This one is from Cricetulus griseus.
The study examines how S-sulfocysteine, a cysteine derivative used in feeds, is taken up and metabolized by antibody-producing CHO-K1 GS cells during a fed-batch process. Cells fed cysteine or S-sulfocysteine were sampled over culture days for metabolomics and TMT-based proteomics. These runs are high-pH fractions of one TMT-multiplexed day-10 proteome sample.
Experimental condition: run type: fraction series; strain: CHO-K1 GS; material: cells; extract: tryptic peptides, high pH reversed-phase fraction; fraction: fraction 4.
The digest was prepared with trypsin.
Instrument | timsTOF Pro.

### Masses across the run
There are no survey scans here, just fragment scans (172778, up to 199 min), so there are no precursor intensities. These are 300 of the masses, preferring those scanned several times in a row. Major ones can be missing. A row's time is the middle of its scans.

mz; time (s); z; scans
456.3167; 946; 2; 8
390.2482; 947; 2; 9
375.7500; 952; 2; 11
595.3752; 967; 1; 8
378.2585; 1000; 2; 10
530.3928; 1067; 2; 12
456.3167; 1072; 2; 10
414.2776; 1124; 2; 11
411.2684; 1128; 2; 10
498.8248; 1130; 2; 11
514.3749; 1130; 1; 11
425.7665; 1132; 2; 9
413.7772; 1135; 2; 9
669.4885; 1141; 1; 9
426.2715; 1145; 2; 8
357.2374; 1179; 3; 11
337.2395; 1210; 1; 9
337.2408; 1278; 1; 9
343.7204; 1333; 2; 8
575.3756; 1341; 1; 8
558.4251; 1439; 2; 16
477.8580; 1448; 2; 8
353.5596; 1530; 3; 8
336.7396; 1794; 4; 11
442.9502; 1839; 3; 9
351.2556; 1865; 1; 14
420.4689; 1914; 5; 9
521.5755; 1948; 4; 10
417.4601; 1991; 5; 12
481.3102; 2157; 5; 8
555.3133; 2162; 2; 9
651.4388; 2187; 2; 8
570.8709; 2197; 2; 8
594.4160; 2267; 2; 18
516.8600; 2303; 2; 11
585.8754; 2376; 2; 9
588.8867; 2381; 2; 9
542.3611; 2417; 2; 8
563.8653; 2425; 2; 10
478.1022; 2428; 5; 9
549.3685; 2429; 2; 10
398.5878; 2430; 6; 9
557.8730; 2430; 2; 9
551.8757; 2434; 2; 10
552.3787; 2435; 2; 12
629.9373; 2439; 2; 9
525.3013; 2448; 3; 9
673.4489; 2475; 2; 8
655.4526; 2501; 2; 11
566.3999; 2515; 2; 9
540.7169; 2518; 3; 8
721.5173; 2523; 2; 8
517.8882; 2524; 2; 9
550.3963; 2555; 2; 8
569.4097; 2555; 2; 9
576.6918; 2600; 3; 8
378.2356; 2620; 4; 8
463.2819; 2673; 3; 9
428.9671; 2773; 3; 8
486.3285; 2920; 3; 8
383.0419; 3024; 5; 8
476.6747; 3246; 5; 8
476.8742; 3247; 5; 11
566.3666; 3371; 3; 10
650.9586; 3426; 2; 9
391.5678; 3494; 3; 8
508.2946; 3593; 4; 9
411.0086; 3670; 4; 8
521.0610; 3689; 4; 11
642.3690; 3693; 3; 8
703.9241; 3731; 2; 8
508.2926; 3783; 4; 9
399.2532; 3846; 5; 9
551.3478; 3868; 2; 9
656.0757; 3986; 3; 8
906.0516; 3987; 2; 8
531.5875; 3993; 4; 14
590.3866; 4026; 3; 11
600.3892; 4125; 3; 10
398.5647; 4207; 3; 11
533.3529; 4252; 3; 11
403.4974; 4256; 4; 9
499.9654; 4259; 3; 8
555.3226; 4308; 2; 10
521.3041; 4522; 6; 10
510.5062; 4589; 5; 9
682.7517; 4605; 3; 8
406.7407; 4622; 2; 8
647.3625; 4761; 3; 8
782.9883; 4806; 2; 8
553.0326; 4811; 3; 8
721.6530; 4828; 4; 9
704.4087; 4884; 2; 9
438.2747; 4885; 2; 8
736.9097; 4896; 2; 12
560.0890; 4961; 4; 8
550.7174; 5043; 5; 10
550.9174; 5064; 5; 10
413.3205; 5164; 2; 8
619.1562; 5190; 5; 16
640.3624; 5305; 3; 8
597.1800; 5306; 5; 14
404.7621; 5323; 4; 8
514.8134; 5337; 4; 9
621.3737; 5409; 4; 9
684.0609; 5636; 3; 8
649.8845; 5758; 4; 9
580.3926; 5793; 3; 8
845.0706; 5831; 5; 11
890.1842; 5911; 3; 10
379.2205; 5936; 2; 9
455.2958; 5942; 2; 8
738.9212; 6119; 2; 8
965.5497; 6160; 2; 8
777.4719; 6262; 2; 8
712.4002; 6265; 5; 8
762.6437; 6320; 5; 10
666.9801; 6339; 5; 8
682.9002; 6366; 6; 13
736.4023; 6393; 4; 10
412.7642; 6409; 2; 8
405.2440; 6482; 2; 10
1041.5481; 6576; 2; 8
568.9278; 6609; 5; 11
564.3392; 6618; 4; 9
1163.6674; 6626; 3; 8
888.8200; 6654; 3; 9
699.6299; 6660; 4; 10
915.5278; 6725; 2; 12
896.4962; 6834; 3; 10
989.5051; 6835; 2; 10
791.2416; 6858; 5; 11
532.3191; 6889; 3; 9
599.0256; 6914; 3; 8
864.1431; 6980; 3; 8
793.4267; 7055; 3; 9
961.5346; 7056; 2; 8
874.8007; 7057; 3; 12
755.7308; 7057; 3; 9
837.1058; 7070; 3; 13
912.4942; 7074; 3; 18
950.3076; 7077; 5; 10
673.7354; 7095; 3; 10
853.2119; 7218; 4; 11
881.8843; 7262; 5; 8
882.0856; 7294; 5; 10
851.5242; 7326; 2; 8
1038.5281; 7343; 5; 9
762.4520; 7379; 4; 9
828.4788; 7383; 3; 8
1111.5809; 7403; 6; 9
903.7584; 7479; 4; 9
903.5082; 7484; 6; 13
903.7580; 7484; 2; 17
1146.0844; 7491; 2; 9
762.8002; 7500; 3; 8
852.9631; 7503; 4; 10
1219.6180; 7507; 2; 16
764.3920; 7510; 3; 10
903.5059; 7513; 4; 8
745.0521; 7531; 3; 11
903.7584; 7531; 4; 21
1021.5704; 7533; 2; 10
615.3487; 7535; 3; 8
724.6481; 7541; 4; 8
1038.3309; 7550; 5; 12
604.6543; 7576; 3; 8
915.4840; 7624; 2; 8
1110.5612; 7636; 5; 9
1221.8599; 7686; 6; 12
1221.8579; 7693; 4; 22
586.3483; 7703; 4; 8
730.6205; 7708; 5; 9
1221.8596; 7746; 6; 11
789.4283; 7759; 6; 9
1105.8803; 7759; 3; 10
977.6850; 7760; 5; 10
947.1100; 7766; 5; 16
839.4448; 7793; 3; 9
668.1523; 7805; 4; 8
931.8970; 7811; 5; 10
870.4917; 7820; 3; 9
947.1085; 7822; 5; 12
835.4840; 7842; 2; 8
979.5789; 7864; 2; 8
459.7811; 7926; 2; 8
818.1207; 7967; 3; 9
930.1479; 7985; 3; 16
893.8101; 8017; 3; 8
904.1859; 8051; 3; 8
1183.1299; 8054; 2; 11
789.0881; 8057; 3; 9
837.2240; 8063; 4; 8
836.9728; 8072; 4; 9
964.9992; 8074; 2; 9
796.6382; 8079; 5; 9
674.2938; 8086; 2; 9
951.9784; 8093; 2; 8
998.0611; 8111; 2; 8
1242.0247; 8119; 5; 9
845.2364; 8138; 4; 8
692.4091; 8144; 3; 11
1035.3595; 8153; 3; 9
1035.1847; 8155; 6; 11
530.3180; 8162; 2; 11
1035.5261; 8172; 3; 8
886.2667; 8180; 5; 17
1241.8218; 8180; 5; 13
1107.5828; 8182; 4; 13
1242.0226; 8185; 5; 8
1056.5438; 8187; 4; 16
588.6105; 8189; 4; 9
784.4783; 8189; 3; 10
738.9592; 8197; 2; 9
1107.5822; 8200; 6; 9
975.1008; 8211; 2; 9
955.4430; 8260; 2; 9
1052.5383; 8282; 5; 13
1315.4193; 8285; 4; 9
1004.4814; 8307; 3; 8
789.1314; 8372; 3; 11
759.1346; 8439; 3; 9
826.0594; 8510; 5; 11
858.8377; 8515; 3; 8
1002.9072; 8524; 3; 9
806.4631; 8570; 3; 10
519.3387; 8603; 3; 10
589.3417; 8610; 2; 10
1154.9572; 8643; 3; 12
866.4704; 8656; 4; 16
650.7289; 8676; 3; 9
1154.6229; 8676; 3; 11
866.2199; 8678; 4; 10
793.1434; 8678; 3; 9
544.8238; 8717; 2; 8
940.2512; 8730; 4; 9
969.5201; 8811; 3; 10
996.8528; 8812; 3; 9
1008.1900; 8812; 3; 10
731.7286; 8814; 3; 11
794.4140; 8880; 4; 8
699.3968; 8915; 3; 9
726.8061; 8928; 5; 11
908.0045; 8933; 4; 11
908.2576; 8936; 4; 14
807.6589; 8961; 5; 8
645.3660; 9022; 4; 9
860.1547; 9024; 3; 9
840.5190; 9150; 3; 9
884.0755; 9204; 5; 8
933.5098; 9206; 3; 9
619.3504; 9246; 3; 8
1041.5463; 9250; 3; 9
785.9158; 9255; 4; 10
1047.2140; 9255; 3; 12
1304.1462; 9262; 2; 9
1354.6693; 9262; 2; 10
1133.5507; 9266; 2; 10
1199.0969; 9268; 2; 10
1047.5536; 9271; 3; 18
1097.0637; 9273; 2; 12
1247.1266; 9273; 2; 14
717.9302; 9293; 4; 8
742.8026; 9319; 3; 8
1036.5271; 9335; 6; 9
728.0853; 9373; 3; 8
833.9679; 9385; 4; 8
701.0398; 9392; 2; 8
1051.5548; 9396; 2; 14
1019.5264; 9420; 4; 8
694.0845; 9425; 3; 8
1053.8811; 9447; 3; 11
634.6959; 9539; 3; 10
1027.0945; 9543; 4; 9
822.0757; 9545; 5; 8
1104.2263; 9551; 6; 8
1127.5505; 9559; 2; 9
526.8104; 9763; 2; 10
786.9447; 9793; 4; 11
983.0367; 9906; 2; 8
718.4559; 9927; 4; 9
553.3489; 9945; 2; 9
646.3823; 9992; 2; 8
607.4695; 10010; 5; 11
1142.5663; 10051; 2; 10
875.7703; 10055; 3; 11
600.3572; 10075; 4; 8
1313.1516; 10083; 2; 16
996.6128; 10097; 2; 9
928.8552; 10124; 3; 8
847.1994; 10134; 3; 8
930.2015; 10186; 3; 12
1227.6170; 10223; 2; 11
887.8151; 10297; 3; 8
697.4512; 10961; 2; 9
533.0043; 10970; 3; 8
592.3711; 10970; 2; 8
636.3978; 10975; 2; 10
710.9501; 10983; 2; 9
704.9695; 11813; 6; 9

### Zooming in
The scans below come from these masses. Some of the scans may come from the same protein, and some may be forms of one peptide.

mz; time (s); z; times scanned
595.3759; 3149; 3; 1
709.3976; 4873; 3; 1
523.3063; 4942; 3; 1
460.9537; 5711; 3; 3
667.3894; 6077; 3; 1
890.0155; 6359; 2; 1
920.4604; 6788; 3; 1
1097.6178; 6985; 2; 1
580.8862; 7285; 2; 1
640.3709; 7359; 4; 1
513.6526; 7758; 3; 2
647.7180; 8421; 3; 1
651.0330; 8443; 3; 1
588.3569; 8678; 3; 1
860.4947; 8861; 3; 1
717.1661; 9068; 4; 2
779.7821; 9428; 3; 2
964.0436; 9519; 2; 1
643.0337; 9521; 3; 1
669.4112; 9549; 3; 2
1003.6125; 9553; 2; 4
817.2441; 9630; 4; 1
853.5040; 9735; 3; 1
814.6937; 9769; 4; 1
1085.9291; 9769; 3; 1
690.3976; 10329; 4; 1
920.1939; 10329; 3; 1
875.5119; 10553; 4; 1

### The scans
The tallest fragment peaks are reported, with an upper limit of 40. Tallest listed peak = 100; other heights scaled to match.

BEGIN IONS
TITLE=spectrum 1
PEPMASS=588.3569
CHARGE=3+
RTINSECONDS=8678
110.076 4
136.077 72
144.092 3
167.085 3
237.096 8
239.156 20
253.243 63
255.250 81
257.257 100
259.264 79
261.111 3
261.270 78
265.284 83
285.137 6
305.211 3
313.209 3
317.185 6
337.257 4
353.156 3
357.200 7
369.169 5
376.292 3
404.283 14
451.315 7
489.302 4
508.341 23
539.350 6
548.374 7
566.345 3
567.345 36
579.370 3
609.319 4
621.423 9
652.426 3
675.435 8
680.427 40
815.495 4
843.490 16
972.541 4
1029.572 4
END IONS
Peak labels: y1 +K(+304.21) (451.315); y2 +G (508.341); y3 +L (621.423); b1 +(+304.21)-V (404.283); b2 +Y (567.345); b3 +L (680.427); b4 +Y (843.490); b5 +E (972.541); b6 +G (1029.572); a1 (376.292); a2 (539.350); a3 (652.426); a4 (815.495); immonium Y (136.077); cleaved tag (305.211)
Call: (+304.21)-VYLYEGLLGK(+304.21)
Reliability: 0.99
Source protein: MAP kinase-activating death domain protein (Madd, A0A9J7G9L3)

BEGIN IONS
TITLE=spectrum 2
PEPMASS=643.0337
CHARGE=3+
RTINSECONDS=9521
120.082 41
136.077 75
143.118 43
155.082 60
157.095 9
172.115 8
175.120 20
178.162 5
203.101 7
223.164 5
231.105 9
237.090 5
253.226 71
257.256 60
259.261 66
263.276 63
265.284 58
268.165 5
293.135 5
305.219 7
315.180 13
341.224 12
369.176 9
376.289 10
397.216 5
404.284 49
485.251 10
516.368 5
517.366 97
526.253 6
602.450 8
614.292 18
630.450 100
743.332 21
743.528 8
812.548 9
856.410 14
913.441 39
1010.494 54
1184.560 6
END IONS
Peak labels: y1 +R (175.120); y3 +FY (485.251); y4 +E (614.292); y5 +E (743.332); y6 +L (856.410); y7 +G (913.441); y8 +P (1010.494); y10 +SS (1184.560); b1 +(+304.21)-V (404.284); b2 +L (517.366); b3 +L (630.450); b4 +L (743.528); b5-H2O (812.548); a1 (376.289); a3 (602.450); internal PG (155.082); internal PGL (268.165); internal PGLEE (526.253); immonium F (120.082); immonium Y (136.077)
Call: (+304.21)-VLLLSSPGLEEFYR
Reliability: 0.99
Source protein: Cell cycle and apoptosis regulator protein 2 isoform X2 (Ccar2, A0A9J7F066)

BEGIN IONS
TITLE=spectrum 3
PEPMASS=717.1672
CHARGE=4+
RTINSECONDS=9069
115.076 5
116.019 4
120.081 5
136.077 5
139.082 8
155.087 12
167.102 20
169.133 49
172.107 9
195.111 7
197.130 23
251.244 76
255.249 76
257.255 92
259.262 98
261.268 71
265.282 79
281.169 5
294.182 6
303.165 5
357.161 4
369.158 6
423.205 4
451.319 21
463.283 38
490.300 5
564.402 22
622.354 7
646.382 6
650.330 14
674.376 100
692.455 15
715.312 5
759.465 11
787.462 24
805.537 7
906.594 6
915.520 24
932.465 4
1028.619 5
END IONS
Peak labels: y1 +K(+304.21) (451.319); y2 +L (564.402); y3 +Q (692.455); y4 +L (805.537); y5 +T (906.594); b2 +(+304.21)-SA (463.283); b4 +PN (674.376); b5 +I (787.462); b6 +Q (915.520); a4 (646.382); a5 (759.465); internal PPV (294.182); internal PVC(+57.02) (357.161); internal PPVPV (490.300); internal PPVPVC(+57.02) (650.330)
Call: (+304.21)-SAPNIQLPPVPVC(+57.02)PGQTLQLK(+304.21)
Reliability: 0.99
Source protein: NHL repeat-containing protein 2 (Nhlrc2, A0A8C2QI68)

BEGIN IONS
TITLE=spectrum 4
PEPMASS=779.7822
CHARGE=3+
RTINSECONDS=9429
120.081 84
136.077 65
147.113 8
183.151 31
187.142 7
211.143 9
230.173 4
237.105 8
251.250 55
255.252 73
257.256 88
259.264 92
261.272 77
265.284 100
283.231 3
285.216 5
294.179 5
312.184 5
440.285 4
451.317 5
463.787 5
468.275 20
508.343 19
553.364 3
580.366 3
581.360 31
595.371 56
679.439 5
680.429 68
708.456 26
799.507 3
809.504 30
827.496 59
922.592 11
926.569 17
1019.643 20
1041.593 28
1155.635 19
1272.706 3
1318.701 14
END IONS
Peak labels: y1 +K(+304.21) (451.317); y2 +G (508.343); y3 +S (595.371); y4 +I (708.456); y5 +T (809.504); y6 +L (922.592); y7 +P (1019.643); b1 +(+304.21)-Y (468.275); b2 +I (581.360); b3 +V (680.429); b4 +F (827.496); b5 +V (926.569); b6 +D (1041.593); b7 +N (1155.635); b8 +Y (1318.701); a1 (440.285); a2 (553.364); a4 (799.507); internal PL (211.143); immonium F (120.081); immonium Y (136.077)
Call: (+304.21)-YIVFVDNYPLTISGK(+304.21)
Reliability: 0.99
Source protein: Medium-chain acyl-CoA ligase ACSF2, mitochondrial (Acsf2, G3HBE7)

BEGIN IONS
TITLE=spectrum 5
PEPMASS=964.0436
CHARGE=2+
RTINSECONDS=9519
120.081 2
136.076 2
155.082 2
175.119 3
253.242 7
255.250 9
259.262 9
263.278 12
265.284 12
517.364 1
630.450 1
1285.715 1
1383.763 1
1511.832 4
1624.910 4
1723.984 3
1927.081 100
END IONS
Same neutral mass as scan 2, in a different charge state and at about the same time. The peaks in common include scan 2's b2, b3 and y1.
Peak labels: y1 +R (175.119); b2 +(+304.21)-VL (517.364); b3 +L (630.450); prec (1927.081); immonium F (120.081); immonium Y (136.076)
Call: (+304.21)-VLLLSSPGLEEFYR
Reliability: 0.60
Source protein: Cell cycle and apoptosis regulator protein 2 isoform X2 (Ccar2, A0A9J7F066), if the peptide is right

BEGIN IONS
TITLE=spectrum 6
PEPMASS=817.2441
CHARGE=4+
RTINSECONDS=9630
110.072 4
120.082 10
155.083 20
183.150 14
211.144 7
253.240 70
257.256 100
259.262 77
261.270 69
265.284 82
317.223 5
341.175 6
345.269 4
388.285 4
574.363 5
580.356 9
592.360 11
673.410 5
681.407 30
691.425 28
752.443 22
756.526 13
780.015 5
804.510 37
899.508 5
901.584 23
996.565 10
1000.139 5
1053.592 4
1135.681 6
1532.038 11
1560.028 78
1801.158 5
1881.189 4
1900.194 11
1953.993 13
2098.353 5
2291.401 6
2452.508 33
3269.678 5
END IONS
Peak labels: y2 +EK(+304.21) (580.356); y3 +T (681.407); y4 +A (752.443); y5 +F (899.508); y6 +P (996.565); y7 +G (1053.592); b3 +(+304.21)-TVS (592.360); b4 +V (691.425); b5 +L (804.510); b9 (1560.028); b12 +PGS (1801.158); b13 +V (1900.194); b14(2+) +V (1000.139); b15 +V (2098.353); b17(2+) +DG (1135.681); b4-H2O (673.410); a9 (1532.038); internal PILK(+304.21) (756.526); immonium F (120.082)
Call: (+304.21)-TVSVLPILK(+304.21)PGSVVVDGPFATEK(+304.21)
Reliability: 0.99
Source protein: NHL repeat-containing protein 2 (Nhlrc2, A0A8C2QI68)

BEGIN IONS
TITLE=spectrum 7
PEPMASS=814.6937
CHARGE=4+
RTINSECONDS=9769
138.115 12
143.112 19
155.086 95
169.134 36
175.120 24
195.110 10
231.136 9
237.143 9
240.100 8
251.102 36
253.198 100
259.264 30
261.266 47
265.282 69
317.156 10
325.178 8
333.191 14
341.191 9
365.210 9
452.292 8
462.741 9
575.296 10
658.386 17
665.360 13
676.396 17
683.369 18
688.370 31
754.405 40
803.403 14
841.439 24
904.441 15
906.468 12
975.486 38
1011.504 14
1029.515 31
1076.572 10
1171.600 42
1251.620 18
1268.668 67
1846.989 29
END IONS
Peak labels: y1 +R (175.120); y5 (575.296); y6 +L (688.370); y7 +D (803.403); y8 +T (904.441); y9 +A (975.486); y11 +PV (1171.600); y12 +P (1268.668); y18 (1846.989); b4 (683.369); b5 +A (754.405); b6 +S (841.439); b8 +TS (1029.515); y12-NH3 (1251.620); b4-H2O (665.360); b8-H2O (1011.504)
Call: (+304.21)-FSGSASTSLLGPPPGLLTPPVATDLSQNAR
Reliability: 0.90
Source protein: Cell cycle and apoptosis regulator protein 2 isoform X2 (Ccar2, A0A9J7F066)

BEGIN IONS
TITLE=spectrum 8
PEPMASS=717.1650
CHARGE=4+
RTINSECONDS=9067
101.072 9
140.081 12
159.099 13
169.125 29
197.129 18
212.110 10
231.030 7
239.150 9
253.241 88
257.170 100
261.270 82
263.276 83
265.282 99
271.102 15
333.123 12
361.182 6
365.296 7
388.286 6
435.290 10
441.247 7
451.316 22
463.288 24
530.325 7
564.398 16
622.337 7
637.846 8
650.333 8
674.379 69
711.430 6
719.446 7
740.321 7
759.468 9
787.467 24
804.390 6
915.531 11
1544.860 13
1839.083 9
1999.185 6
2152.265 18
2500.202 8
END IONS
The same precursor as scan 3 and at about the same time. The peaks in common include that scan's b2, b4, b5, b6, y1 and y2.
Peak labels: y1 +K(+304.21) (451.316); y2 +L (564.398); y11 (1544.860); b2 +(+304.21)-SA (463.288); b4 +PN (674.379); b5 +I (787.467); b6 +Q (915.531); a2 (435.290); a5 (759.468); internal PPVPVC(+57.02) (650.333); immonium Q (101.072)
Call: (+304.21)-SAPNIQLPPVPVC(+57.02)PGQTLQLK(+304.21)
Reliability: 0.90
Source protein: NHL repeat-containing protein 2 (Nhlrc2, A0A8C2QI68)

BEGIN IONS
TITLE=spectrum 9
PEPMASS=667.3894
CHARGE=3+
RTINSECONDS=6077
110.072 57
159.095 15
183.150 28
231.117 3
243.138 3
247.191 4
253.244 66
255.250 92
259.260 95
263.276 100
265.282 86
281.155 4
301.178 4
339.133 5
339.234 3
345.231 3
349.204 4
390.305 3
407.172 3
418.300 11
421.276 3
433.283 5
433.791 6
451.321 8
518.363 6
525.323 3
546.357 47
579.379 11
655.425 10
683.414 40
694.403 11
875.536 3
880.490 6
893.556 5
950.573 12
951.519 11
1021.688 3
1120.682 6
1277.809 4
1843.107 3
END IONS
Peak labels: y1 +K(+304.21) (451.321); y2 +Q (579.379); y3 +D (694.403); y4 +W (880.490); y5 +A (951.519); b1 +(+304.21)-L (418.300); b2 +Q (546.357); b3 +H (683.414); b5 +PL (893.556); b6 +G (950.573); b7(2+) +V (525.323); b8 +A (1120.682); b5-H2O (875.536); a1 (390.305); a2 (518.363); a3 (655.425); immonium H (110.072)
Call: (+304.21)-LQHPLGVAWDQK(+304.21)
Reliability: 0.99
Source protein: NHL repeat-containing protein 2 (Nhlrc2, A0A8C2QI68)

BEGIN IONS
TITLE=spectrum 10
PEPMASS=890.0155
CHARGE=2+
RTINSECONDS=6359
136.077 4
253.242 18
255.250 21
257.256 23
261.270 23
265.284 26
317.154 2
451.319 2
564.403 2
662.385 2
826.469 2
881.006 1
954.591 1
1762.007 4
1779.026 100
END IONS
Peak labels: y1 +K(+304.21) (451.319); y2 +L (564.403); y5 +YNI (954.591); b3 +(+304.21)-TQQ (662.385); prec-H2O(2+) (881.006); prec (1779.026); immonium Y (136.077)
Call: (+304.21)-TQQYYNILK(+304.21)
Reliability: 0.90
Source protein: Medium-chain acyl-CoA ligase ACSF2, mitochondrial (Acsf2, G3HBE7)

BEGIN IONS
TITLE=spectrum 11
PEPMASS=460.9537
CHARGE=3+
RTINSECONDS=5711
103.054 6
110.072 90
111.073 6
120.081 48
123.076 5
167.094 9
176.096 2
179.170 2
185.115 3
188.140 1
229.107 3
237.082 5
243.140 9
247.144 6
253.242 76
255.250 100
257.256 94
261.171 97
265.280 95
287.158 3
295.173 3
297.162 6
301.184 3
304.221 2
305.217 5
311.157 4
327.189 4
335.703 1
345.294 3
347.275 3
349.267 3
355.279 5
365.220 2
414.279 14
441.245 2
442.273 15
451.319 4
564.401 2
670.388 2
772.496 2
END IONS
Peak labels: immonium F (120.081); cleaved tag (305.217)
Call: (+304.21)-TLLIFRNIS
Reliability: 0.50
Other contenders: (+304.21)-HSVTSLK(+304.21) at M+1 (0.05)
Source protein: Olfactory receptor (LOC100761689, A0A9J7JUM8), if the peptide is right

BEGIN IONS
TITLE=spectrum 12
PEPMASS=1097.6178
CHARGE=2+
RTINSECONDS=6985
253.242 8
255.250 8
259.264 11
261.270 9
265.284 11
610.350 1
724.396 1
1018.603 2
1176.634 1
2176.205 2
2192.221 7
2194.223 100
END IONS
Peak labels: y6 (1018.603); b3 +(+304.21)-AAY (610.350); b4 +N (724.396); b9 (1176.634); prec (2194.223)
Call: (+304.21)-AAYNPGQAVPWNAVK(+304.21)
Reliability: 0.60
Source protein: Cell cycle and apoptosis regulator protein 2 isoform X2 (Ccar2, A0A9J7F066), if the peptide is right

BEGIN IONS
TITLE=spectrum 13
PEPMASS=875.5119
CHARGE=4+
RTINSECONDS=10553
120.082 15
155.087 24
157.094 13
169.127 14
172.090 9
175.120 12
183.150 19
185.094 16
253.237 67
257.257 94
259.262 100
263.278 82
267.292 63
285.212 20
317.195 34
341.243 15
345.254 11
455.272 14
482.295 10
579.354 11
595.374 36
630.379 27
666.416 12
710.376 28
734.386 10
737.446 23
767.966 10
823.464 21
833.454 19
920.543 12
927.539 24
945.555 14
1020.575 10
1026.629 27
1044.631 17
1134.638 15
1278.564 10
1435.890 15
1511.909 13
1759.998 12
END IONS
Peak labels: y3 +GSK(+304.21) (595.374); y4 +A (666.416); y5 +A (737.446); y15 (1759.998); b3 +(+304.21)-LPD (630.379); b6 +LTT (945.555); b7 +V (1044.631); y14-NH3(2+) (823.464); b6-H2O (927.539); b7-H2O (1026.629); internal PGTLL (482.295); internal PLPGTL (579.354)
Call: (+304.21)-LPDLTTVISVDAPLPGTLLLDDVVAAGSK(+304.21)
Reliability: 0.90
Source protein: Medium-chain acyl-CoA ligase ACSF2, mitochondrial (Acsf2, G3HBE7)

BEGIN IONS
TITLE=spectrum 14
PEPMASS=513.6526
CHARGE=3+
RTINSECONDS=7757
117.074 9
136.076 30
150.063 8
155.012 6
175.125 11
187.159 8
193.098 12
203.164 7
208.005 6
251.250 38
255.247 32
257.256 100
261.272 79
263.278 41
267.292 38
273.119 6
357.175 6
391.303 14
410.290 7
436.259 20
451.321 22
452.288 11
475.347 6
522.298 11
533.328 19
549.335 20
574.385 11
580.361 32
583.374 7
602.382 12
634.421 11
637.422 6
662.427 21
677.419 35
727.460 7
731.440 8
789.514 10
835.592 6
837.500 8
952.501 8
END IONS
Peak labels: y1 +K(+304.21) (451.321); y2 +E (580.361); y3 +P (677.419); b1 +(+304.21)-M (436.259); b2 +L (549.335); b3 +L (662.427); b4-H2O (731.440); a3 (634.421)
Call: (+304.21)-MLLSLPEK(+304.21)
Reliability: 0.99
Source protein: Cell cycle and apoptosis regulator protein 2 isoform X2 (Ccar2, A0A9J7F066)

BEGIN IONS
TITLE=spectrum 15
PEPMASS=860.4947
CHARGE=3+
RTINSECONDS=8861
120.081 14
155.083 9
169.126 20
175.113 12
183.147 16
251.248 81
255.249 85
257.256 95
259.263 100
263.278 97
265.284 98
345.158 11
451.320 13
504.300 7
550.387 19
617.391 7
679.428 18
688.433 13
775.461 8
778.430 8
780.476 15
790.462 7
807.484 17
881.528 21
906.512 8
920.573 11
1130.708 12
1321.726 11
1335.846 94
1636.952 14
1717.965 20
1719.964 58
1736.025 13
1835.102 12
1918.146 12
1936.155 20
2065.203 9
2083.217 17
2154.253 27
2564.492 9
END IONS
Peak labels: y1 +K(+304.21) (451.320); y4 +NLE (807.484); y5 +L (920.573); y7 +PI (1130.708); b3 +(+304.21)-QAL (617.391); b4 +A (688.433); b5 +S (775.461); b6 +M (906.512); b10 (1321.726); y4-NH3 (790.462)
Call: (+304.21)-QALASMSLNTQPILNLEK(+304.21)
Reliability: 0.90
Source protein: MAP kinase-activating death domain protein (Madd, A0A9J7G9L3)

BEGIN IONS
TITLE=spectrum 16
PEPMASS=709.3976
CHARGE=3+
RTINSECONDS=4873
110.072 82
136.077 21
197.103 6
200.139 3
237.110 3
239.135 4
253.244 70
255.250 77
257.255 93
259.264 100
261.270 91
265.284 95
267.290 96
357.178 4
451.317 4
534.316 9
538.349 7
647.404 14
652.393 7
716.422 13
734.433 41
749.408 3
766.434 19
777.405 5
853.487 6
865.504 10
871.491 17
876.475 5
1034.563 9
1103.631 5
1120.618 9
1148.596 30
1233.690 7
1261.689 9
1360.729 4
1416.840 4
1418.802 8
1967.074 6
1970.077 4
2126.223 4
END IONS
Peak labels: y1 +K(+304.21) (451.317); y2 +S (538.349); y3 +N (652.393); y4 +N (766.434); y5 +V (865.504); b3 +(+304.21)-GAT (534.316); b4 +L (647.404); b5 +S (734.433); b6 +H (871.491); b7 +Y (1034.563); b8 +N (1148.596); b9 +I (1261.689); b10 +V (1360.729); y4-NH3 (749.408); b5-H2O (716.422); b6-H2O (853.487); a9 (1233.690); immonium H (110.072); immonium Y (136.077)
Call: (+304.21)-GATLSHYNIVNNSK(+304.21)
Reliability: 0.99
Source protein: Medium-chain acyl-CoA ligase ACSF2, mitochondrial (Acsf2, G3HBE7)

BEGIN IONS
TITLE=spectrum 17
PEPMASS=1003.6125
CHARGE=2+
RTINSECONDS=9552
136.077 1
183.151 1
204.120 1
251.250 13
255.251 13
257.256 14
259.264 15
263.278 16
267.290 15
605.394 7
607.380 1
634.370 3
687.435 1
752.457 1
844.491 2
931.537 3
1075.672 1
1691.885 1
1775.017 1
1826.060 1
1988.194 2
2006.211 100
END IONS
Peak labels: y3 +PGK(+304.21) (605.394); y4 +F (752.457); y7 +PLL (1075.672); b3 +(+304.21)-ESL (634.370); b6 +PLS (931.537); prec (2006.211)
Call: (+304.21)-ESLPLSPLLFPGK(+304.21)
Reliability: 0.90
Source protein: NHL repeat-containing protein 2 (Nhlrc2, A0A8C2QI68)

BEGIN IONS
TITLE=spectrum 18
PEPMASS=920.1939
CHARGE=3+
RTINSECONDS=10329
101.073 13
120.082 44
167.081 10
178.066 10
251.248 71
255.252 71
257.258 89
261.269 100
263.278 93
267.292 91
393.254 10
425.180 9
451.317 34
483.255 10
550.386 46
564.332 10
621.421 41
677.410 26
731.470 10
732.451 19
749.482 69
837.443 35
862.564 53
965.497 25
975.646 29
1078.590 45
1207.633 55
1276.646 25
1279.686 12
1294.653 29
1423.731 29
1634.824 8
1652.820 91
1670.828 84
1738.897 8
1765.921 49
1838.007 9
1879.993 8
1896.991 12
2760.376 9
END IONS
Peak labels: y1 +K(+304.21) (451.317); y2 +V (550.386); y3 +A (621.421); y4 +Q (749.482); y5 +I (862.564); y6 +L (975.646); b3 +(+304.21)-TAS (564.332); b4 +L (677.410); b5 +C(+57.02) (837.443); b6 +Q (965.497); b7 +L (1078.590); b8 +E (1207.633); b9 +S (1294.653); b12 +FQT (1670.828); b14 +LL (1896.991); y4-H2O (731.470); y4-NH3 (732.451); b9-H2O (1276.646); b12-H2O (1652.820); b13-H2O (1765.921); immonium F (120.082)
Call: (+304.21)-TASLC(+57.02)QLESFQTLLIQAVK(+304.21)
Reliability: 0.99
Source protein: Tumor protein p63-regulated gene 1-like protein isoform X2 (Tprg1l, A0A3L7I9N6)

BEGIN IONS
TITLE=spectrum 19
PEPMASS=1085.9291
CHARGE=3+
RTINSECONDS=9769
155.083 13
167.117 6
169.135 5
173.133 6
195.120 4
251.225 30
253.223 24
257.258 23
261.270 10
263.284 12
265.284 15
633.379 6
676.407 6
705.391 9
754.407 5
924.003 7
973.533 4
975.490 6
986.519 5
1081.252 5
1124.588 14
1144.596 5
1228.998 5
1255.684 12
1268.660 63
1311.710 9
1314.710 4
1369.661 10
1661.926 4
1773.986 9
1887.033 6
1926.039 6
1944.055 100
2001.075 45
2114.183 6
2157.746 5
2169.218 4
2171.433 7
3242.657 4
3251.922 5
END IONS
The same neutral mass as scan 7, in a different charge state and at about the same time. Shared peaks include that scan's b5, y9 and y12.
Peak labels: y9 (975.490); y12 +PPV (1268.660); y18(2+) (924.003); y19 +P (1944.055); y20 +G (2001.075); y21 +L (2114.183); b5 (754.407); b10 (1255.684); b16 (1773.986); b17 +L (1887.033); y19-H2O (1926.039); b9-H2O (1124.588); internal GP (155.083)
Call: (+304.21)-FSGSASTSLLGPPPGLLTPPVATDLSQNAR
Reliability: 0.90
Source protein: Cell cycle and apoptosis regulator protein 2 isoform X2 (Ccar2, A0A9J7F066)

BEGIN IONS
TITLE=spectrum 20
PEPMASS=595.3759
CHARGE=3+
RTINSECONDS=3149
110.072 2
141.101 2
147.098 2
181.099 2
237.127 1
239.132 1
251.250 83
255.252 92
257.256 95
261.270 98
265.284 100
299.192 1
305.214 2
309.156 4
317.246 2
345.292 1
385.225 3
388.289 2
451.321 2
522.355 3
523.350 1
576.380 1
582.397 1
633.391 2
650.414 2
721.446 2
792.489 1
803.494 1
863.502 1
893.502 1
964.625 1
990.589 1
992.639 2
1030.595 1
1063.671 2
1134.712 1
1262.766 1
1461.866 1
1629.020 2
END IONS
Peak labels: y1 +K(+304.21) (451.321); y2 +A (522.355); y3 +Q (650.414); y4 +A (721.446); y5 +A (792.489); y7 +PT (990.589); b4 (992.639); b5 +A (1063.671); b6 +A (1134.712); b7 +Q (1262.766); y3-NH3 (633.391); y8-NH3 (1030.595); cleaved tag (305.214)
Call: (+304.21)-K(+304.21)GPTAAQAK(+304.21)
Reliability: 0.90
Source protein: Endothelial differentiation-related factor 1 (Edf1, A0A3L7HDD8)

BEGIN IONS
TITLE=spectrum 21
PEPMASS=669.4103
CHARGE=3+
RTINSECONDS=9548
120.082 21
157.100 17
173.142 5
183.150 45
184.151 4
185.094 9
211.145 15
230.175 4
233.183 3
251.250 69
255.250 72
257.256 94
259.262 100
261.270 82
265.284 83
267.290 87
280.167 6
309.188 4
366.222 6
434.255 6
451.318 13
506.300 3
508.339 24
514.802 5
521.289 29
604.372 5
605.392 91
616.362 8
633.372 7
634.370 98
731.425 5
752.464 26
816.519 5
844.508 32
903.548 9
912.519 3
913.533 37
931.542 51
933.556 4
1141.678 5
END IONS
The same neutral mass as scan 17, in a different charge state and at about the same time. The peaks in common include that scan's b3, b6, y3 and y4.
Peak labels: y1 +K(+304.21) (451.318); y2 +G (508.339); y3 +P (605.392); y4 +F (752.464); b1 +(+304.21)-E (434.255); b2 +S (521.289); b3 +L (634.370); b4 +P (731.425); b5 +L (844.508); b6 +S (931.542); b8 +PL (1141.678); b3-H2O (616.362); b6-H2O (913.533); a5 (816.519); a6 (903.548); immonium F (120.082)
Call: (+304.21)-ESLPLSPLLFPGK(+304.21)
Reliability: 0.99
Source protein: NHL repeat-containing protein 2 (Nhlrc2, A0A8C2QI68)

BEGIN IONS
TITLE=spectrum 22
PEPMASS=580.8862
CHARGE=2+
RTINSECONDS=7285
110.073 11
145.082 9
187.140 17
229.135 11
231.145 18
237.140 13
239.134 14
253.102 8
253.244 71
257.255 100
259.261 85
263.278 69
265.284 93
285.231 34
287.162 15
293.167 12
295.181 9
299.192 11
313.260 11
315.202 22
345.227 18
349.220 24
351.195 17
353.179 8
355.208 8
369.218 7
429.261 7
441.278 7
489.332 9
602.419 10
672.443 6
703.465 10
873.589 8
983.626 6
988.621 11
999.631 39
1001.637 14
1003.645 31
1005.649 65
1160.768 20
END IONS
Peak labels: y3 +GIR (345.227); y6 +LTL (672.443); b2 +(+304.21)-AL (489.332); b3 +L (602.419); b4 +T (703.465); b6 +LG (873.589); y4-NH3 (441.278); prec (1160.768)
Call: (+304.21)-ALLTLGIR
Reliability: 0.90
Source protein: Cell cycle and apoptosis regulator protein 2 isoform X2 (Ccar2, A0A9J7F066)

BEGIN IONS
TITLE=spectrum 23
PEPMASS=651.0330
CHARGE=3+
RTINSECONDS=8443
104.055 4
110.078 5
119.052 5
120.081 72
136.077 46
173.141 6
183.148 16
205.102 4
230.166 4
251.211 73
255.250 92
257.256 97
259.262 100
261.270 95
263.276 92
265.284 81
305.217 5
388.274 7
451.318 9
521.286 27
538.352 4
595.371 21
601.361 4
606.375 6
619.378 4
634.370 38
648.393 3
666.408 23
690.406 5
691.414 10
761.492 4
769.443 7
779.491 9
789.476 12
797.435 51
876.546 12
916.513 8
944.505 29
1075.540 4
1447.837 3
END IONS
Peak labels: y1 +K(+304.21) (451.318); y2 +S (538.352); y3 +G (595.371); y4 +A (666.408); y5 +L (779.491); y6 +P (876.546); b2 +(+304.21)-TD (521.286); b3 +L (634.370); b4 +Y (797.435); b5 +F (944.505); b6 +M (1075.540); y4-H2O (648.393); a3 (606.375); a4 (769.443); immonium F (120.081); immonium Y (136.077)
Call: (+304.21)-TDLYFMPLAGSK(+304.21)
Reliability: 0.99
Source protein: Arginine-glutamic acid dipeptide repeats protein (Rere, A0A9J7JUB1)

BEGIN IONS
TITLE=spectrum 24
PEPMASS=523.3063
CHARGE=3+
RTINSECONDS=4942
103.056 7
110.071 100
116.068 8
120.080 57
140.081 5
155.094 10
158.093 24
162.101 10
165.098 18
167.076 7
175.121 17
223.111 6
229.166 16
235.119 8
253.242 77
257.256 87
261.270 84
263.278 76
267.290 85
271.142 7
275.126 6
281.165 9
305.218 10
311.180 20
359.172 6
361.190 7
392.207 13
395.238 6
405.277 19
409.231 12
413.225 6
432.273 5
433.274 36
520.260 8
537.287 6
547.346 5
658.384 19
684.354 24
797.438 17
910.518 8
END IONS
Peak labels: y1 +R (175.121); y3 +PH (409.231); y4 +Q (537.287); y5 +F (684.354); y6 +I (797.438); y7 +L (910.518); b1 +(+304.21)-Q (433.274); b3 +PQ (658.384); y1-NH3 (158.093); y3-NH3 (392.207); y4-NH3 (520.260); a1 (405.277); immonium H (110.071); immonium F (120.080)
Call: (+304.21)-QPQLIFQPHR
Reliability: 0.99
Source protein: Cell cycle and apoptosis regulator protein 2 isoform X2 (Ccar2, A0A9J7F066)

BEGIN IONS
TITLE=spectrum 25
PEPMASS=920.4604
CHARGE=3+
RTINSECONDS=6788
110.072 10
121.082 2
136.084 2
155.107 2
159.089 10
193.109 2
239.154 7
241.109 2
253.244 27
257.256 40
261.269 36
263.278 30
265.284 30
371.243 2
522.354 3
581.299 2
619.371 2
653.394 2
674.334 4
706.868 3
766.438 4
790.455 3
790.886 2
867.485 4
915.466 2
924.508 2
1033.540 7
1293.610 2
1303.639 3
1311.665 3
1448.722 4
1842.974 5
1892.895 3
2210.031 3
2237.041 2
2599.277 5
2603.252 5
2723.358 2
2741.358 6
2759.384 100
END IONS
Peak labels: y2 +AK(+304.21) (522.354); y3 +M (653.394); y4 +H (790.455); y7 +GAD (1033.540); y8(2+) +Q (581.299); y9(2+) +W (674.334); y10 +T (1448.722); y14 (1892.895); b3 +(+304.21)-TVN (619.371); b4 +F (766.438); b5 +T (867.485); b6 +G (924.508); b9 +C(+57.02)NL (1311.665); y17-H2O (2237.041); prec (2759.384); immonium H (110.072); immonium W (159.089)
Call: (+304.21)-TVNFTGC(+57.02)NLTWQGADHMAK(+304.21)
Reliability: 0.99
Source protein: Centrosomal protein of 78 kDa (Cep78, A0A8C2N1L7)

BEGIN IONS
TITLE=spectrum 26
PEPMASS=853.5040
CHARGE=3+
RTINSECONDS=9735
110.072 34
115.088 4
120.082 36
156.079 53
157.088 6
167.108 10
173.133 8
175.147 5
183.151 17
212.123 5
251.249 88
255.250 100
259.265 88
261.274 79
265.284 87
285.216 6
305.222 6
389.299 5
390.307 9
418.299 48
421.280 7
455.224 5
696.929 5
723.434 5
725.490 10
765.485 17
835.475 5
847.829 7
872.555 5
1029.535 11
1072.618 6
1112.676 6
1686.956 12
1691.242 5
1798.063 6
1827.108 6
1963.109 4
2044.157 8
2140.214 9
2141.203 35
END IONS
Peak labels: y1 +H (156.079); y9 (1029.535); y12 +PQK(+304.21) (1686.956); y15 +PLF (2044.157); y16 +P (2141.203); b1 +(+304.21)-I (418.299); b4 +PPL (725.490); b5 +F (872.555); b8(2+) +PQK(+304.21) (765.485); y12-NH3(2+) (835.475); a1 (390.307); prec-NH3(3+) (847.829); immonium H (110.072); immonium F (120.082)
Call: (+304.21)-IPPLFPQK(+304.21)PLSLFQTSH
Reliability: 0.90
Source protein: Cell cycle and apoptosis regulator protein 2 isoform X2 (Ccar2, A0A9J7F066)

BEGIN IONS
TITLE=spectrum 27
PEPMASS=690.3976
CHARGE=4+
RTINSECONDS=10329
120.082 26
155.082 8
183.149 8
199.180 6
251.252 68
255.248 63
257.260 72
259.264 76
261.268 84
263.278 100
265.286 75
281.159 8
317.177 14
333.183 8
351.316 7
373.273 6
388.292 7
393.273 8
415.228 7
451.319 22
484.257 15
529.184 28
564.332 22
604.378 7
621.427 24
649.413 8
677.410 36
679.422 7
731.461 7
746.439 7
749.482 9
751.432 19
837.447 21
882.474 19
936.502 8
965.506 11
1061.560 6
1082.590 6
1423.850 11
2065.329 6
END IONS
The same neutral mass as scan 18, in a different charge state and at about the same time. Shared peaks include that scan's b3, b4, b5, b6, y1, y3 and y4.
Peak labels: y1 +K(+304.21) (451.319); y3 +AV (621.427); y4 +Q (749.482); b3 +(+304.21)-TAS (564.332); b4 +L (677.410); b5 +C(+57.02) (837.447); b6 +Q (965.506); b7-NH3 (1061.560); immonium F (120.082)
Call: (+304.21)-TASLC(+57.02)QLESFQTLLIQAVK(+304.21)
Reliability: 0.90
Source protein: Tumor protein p63-regulated gene 1-like protein isoform X2 (Tprg1l, A0A3L7I9N6)

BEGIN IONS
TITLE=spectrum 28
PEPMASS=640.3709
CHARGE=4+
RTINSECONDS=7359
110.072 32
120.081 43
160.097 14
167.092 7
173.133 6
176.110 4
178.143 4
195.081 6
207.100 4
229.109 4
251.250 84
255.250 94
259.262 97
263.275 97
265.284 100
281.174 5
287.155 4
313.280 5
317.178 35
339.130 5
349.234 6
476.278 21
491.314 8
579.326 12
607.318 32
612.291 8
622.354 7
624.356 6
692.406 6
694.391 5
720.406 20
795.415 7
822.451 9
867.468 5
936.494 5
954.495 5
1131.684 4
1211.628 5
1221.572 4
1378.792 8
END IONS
Peak labels: y7 (1378.792); b2 +(+304.21)-GN (476.278); b3 +M (607.318); b4 +L (720.406); b5 +F (867.468); b6 +S (954.495); y3-NH3(2+) (491.314); b6-H2O (936.494); a3 (579.326); a4 (692.406); immonium H (110.072); immonium F (120.081)
Call: (+304.21)-GNMLFSLIGEGHK(+304.21)DK(+304.21)
Reliability: 0.90
Source protein: NHL repeat-containing protein 2 (Nhlrc2, A0A8C2QI68)

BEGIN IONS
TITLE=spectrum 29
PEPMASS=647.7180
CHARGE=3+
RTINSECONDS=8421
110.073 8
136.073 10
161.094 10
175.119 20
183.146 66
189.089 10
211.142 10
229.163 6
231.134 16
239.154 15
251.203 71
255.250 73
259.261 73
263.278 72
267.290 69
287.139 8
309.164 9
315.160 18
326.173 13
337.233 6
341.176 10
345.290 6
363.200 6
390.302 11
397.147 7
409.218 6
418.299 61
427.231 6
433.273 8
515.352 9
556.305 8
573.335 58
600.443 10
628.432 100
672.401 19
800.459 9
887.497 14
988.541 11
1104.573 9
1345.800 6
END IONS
Peak labels: y1 +R (175.119); y3 +ST (363.200); y5 +PI (573.335); y6 +V (672.401); y7 +Q (800.459); y8 +S (887.497); y9 +T (988.541); b1 +(+304.21)-I (418.299); b2 +P (515.352); b3 +L (628.432); y5-NH3 (556.305); a1 (390.302); a3 (600.443); internal PLD (326.173)
Call: (+304.21)-IPLPLDTSQVPISTR
Reliability: 0.99
Source protein: Centrosomal protein of 78 kDa (Cep78, A0A8C2N1L7)

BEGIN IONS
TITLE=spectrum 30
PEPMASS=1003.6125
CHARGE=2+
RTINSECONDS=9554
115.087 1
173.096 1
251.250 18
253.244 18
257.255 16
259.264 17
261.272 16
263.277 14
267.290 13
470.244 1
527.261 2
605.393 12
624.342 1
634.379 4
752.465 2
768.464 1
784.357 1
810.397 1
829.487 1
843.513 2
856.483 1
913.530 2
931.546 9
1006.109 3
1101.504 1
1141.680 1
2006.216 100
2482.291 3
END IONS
The same precursor as scan 17 and at about the same time. The peaks in common include that scan's b3, b6, y3 and y4.
Peak labels: y3 +PGK(+304.21) (605.393); y4 +F (752.465); b3 +(+304.21)-ESL (634.379); b6 +PLS (931.546); b8 +PL (1141.680); b6-H2O (913.530); prec (2006.216)
Call: (+304.21)-ESLPLSPLLFPGK(+304.21)
Reliability: 0.90
Source protein: NHL repeat-containing protein 2 (Nhlrc2, A0A8C2QI68)

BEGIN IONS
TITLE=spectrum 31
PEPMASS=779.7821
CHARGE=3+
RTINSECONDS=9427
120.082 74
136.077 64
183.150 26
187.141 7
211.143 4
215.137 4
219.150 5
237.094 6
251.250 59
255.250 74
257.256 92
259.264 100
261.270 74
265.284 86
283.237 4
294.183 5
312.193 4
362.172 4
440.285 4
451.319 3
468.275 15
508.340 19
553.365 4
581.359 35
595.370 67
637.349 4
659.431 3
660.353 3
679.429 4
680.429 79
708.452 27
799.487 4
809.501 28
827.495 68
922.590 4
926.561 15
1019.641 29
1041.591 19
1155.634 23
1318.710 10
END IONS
Same precursor as scan 4 and at about the same time. The peaks in common include that scan's b8, y1, y2, y3, y4, y5, y6 and y7.
Peak labels: y1 +K(+304.21) (451.319); y2 +G (508.340); y3 +S (595.370); y4 +I (708.452); y5 +T (809.501); y6 +L (922.590); y7 +P (1019.641); b1 +(+304.21)-Y (468.275); b2 +I (581.359); b3 +V (680.429); b4 +F (827.495); b5 +V (926.561); b6 +D (1041.591); b7 +N (1155.634); b8 +Y (1318.710); a1 (440.285); a2 (553.365); internal PL-CO (183.150); internal PL (211.143); internal LT (215.137); internal PLT-H2O (294.183); internal PLT (312.193); internal FVD (362.172); immonium F (120.082); immonium Y (136.077)
Call: (+304.21)-YIVFVDNYPLTISGK(+304.21)
Reliability: 0.99
Source protein: Medium-chain acyl-CoA ligase ACSF2, mitochondrial (Acsf2, G3HBE7)

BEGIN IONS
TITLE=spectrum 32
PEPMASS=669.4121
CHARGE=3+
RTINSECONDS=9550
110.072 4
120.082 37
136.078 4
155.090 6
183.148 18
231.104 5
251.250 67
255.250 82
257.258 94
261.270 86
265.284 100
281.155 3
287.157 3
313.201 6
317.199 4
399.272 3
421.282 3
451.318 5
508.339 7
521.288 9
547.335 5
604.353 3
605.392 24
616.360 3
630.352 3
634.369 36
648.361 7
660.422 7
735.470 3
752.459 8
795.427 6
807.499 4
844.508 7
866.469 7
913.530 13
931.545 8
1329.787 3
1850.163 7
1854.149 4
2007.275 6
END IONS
The same neutral mass as scan 17, in a different charge state and at about the same time. Shared peaks include scan 17's b3, b6, y3 and y4.
Peak labels: y1 +K(+304.21) (451.318); y2 +G (508.339); y3 +P (605.392); y4 +F (752.459); b2 +(+304.21)-ES (521.288); b3 +L (634.369); b5 +PL (844.508); b6 +S (931.545); b3-H2O (616.360); b6-H2O (913.530); immonium F (120.082)
Call: (+304.21)-ESLPLSPLLFPGK(+304.21)
Reliability: 0.99
Source protein: NHL repeat-containing protein 2 (Nhlrc2, A0A8C2QI68)

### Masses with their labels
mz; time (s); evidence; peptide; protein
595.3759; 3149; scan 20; (+304.21)-K(+304.21)GPTAAQAK(+304.21); Edf1
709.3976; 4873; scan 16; (+304.21)-GATLSHYNIVNNSK(+304.21); Acsf2
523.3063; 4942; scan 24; (+304.21)-QPQLIFQPHR; Ccar2
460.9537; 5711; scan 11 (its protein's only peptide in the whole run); (+304.21)-TLLIFRNIS (uncertain); Olfactory receptor (A0A9J7JUM8), if the peptide is right (rests on one peptide)
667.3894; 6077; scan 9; (+304.21)-LQHPLGVAWDQK(+304.21); Nhlrc2
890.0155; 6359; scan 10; (+304.21)-TQQYYNILK(+304.21); Acsf2
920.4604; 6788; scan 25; (+304.21)-TVNFTGC(+57.02)NLTWQGADHMAK(+304.21); Cep78
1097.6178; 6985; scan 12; (+304.21)-AAYNPGQAVPWNAVK(+304.21) (uncertain); Ccar2, if the peptide is right
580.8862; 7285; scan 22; (+304.21)-ALLTLGIR; Ccar2
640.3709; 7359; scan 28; (+304.21)-GNMLFSLIGEGHK(+304.21)DK(+304.21); Nhlrc2
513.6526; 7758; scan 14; (+304.21)-MLLSLPEK(+304.21); Ccar2
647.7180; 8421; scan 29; (+304.21)-IPLPLDTSQVPISTR; Cep78
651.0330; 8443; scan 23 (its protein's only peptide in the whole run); (+304.21)-TDLYFMPLAGSK(+304.21); Rere (rests on one peptide)
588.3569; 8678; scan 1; (+304.21)-VYLYEGLLGK(+304.21); Madd
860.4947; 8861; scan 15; (+304.21)-QALASMSLNTQPILNLEK(+304.21); Madd
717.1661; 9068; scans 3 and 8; (+304.21)-SAPNIQLPPVPVC(+57.02)PGQTLQLK(+304.21); Nhlrc2
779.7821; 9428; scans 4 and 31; (+304.21)-YIVFVDNYPLTISGK(+304.21); Acsf2
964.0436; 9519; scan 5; (+304.21)-VLLLSSPGLEEFYR (uncertain); Ccar2, if the peptide is right
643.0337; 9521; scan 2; (+304.21)-VLLLSSPGLEEFYR; Ccar2
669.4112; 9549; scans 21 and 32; (+304.21)-ESLPLSPLLFPGK(+304.21); Nhlrc2
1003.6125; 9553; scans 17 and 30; (+304.21)-ESLPLSPLLFPGK(+304.21); Nhlrc2
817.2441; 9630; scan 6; (+304.21)-TVSVLPILK(+304.21)PGSVVVDGPFATEK(+304.21); Nhlrc2
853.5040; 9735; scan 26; (+304.21)-IPPLFPQK(+304.21)PLSLFQTSH; Ccar2
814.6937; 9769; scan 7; (+304.21)-FSGSASTSLLGPPPGLLTPPVATDLSQNAR; Ccar2
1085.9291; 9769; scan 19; (+304.21)-FSGSASTSLLGPPPGLLTPPVATDLSQNAR; Ccar2
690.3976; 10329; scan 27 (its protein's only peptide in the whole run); (+304.21)-TASLC(+57.02)QLESFQTLLIQAVK(+304.21); Tprg1l (rests on one peptide)
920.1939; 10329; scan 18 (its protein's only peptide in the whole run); (+304.21)-TASLC(+57.02)QLESFQTLLIQAVK(+304.21); Tprg1l (rests on one peptide)
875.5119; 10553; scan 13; (+304.21)-LPDLTTVISVDAPLPGTLLLDDVVAAGSK(+304.21); Acsf2

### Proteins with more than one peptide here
- Scans 1 and 15: 2 peptides of MAP kinase-activating death domain protein (Madd, A0A9J7G9L3). These scans cover residues 429-446 and 1281-1290 of its 1625 residues.
- Scans 2, 7, 14, 19, 22, 24 and 26: 6 peptides of Cell cycle and apoptosis regulator protein 2 isoform X2 (Ccar2, A0A9J7F066). These scans cover residues 62-91, 189-215, 354-367, 602-609 and 765-772 of its 960 residues. Scans 5 and 12 may belong here too.
- Scans 3, 6, 8, 9, 17, 21, 28, 30 and 32: 5 peptides of NHL repeat-containing protein 2 (Nhlrc2, A0A8C2QI68). These scans cover residues 172-186, 216-228, 474-485, 564-586 and 596-616 of its 725 residues.
- Scans 4, 10, 13, 16 and 31: 4 peptides of Medium-chain acyl-CoA ligase ACSF2, mitochondrial (Acsf2, G3HBE7). These scans cover residues 183-191, 210-238, 272-285 and 585-599 of its 615 residues.
- Scans 25 and 29: 2 peptides of Centrosomal protein of 78 kDa (Cep78, A0A8C2N1L7). These scans cover residues 184-202 and 612-626 of its 787 residues.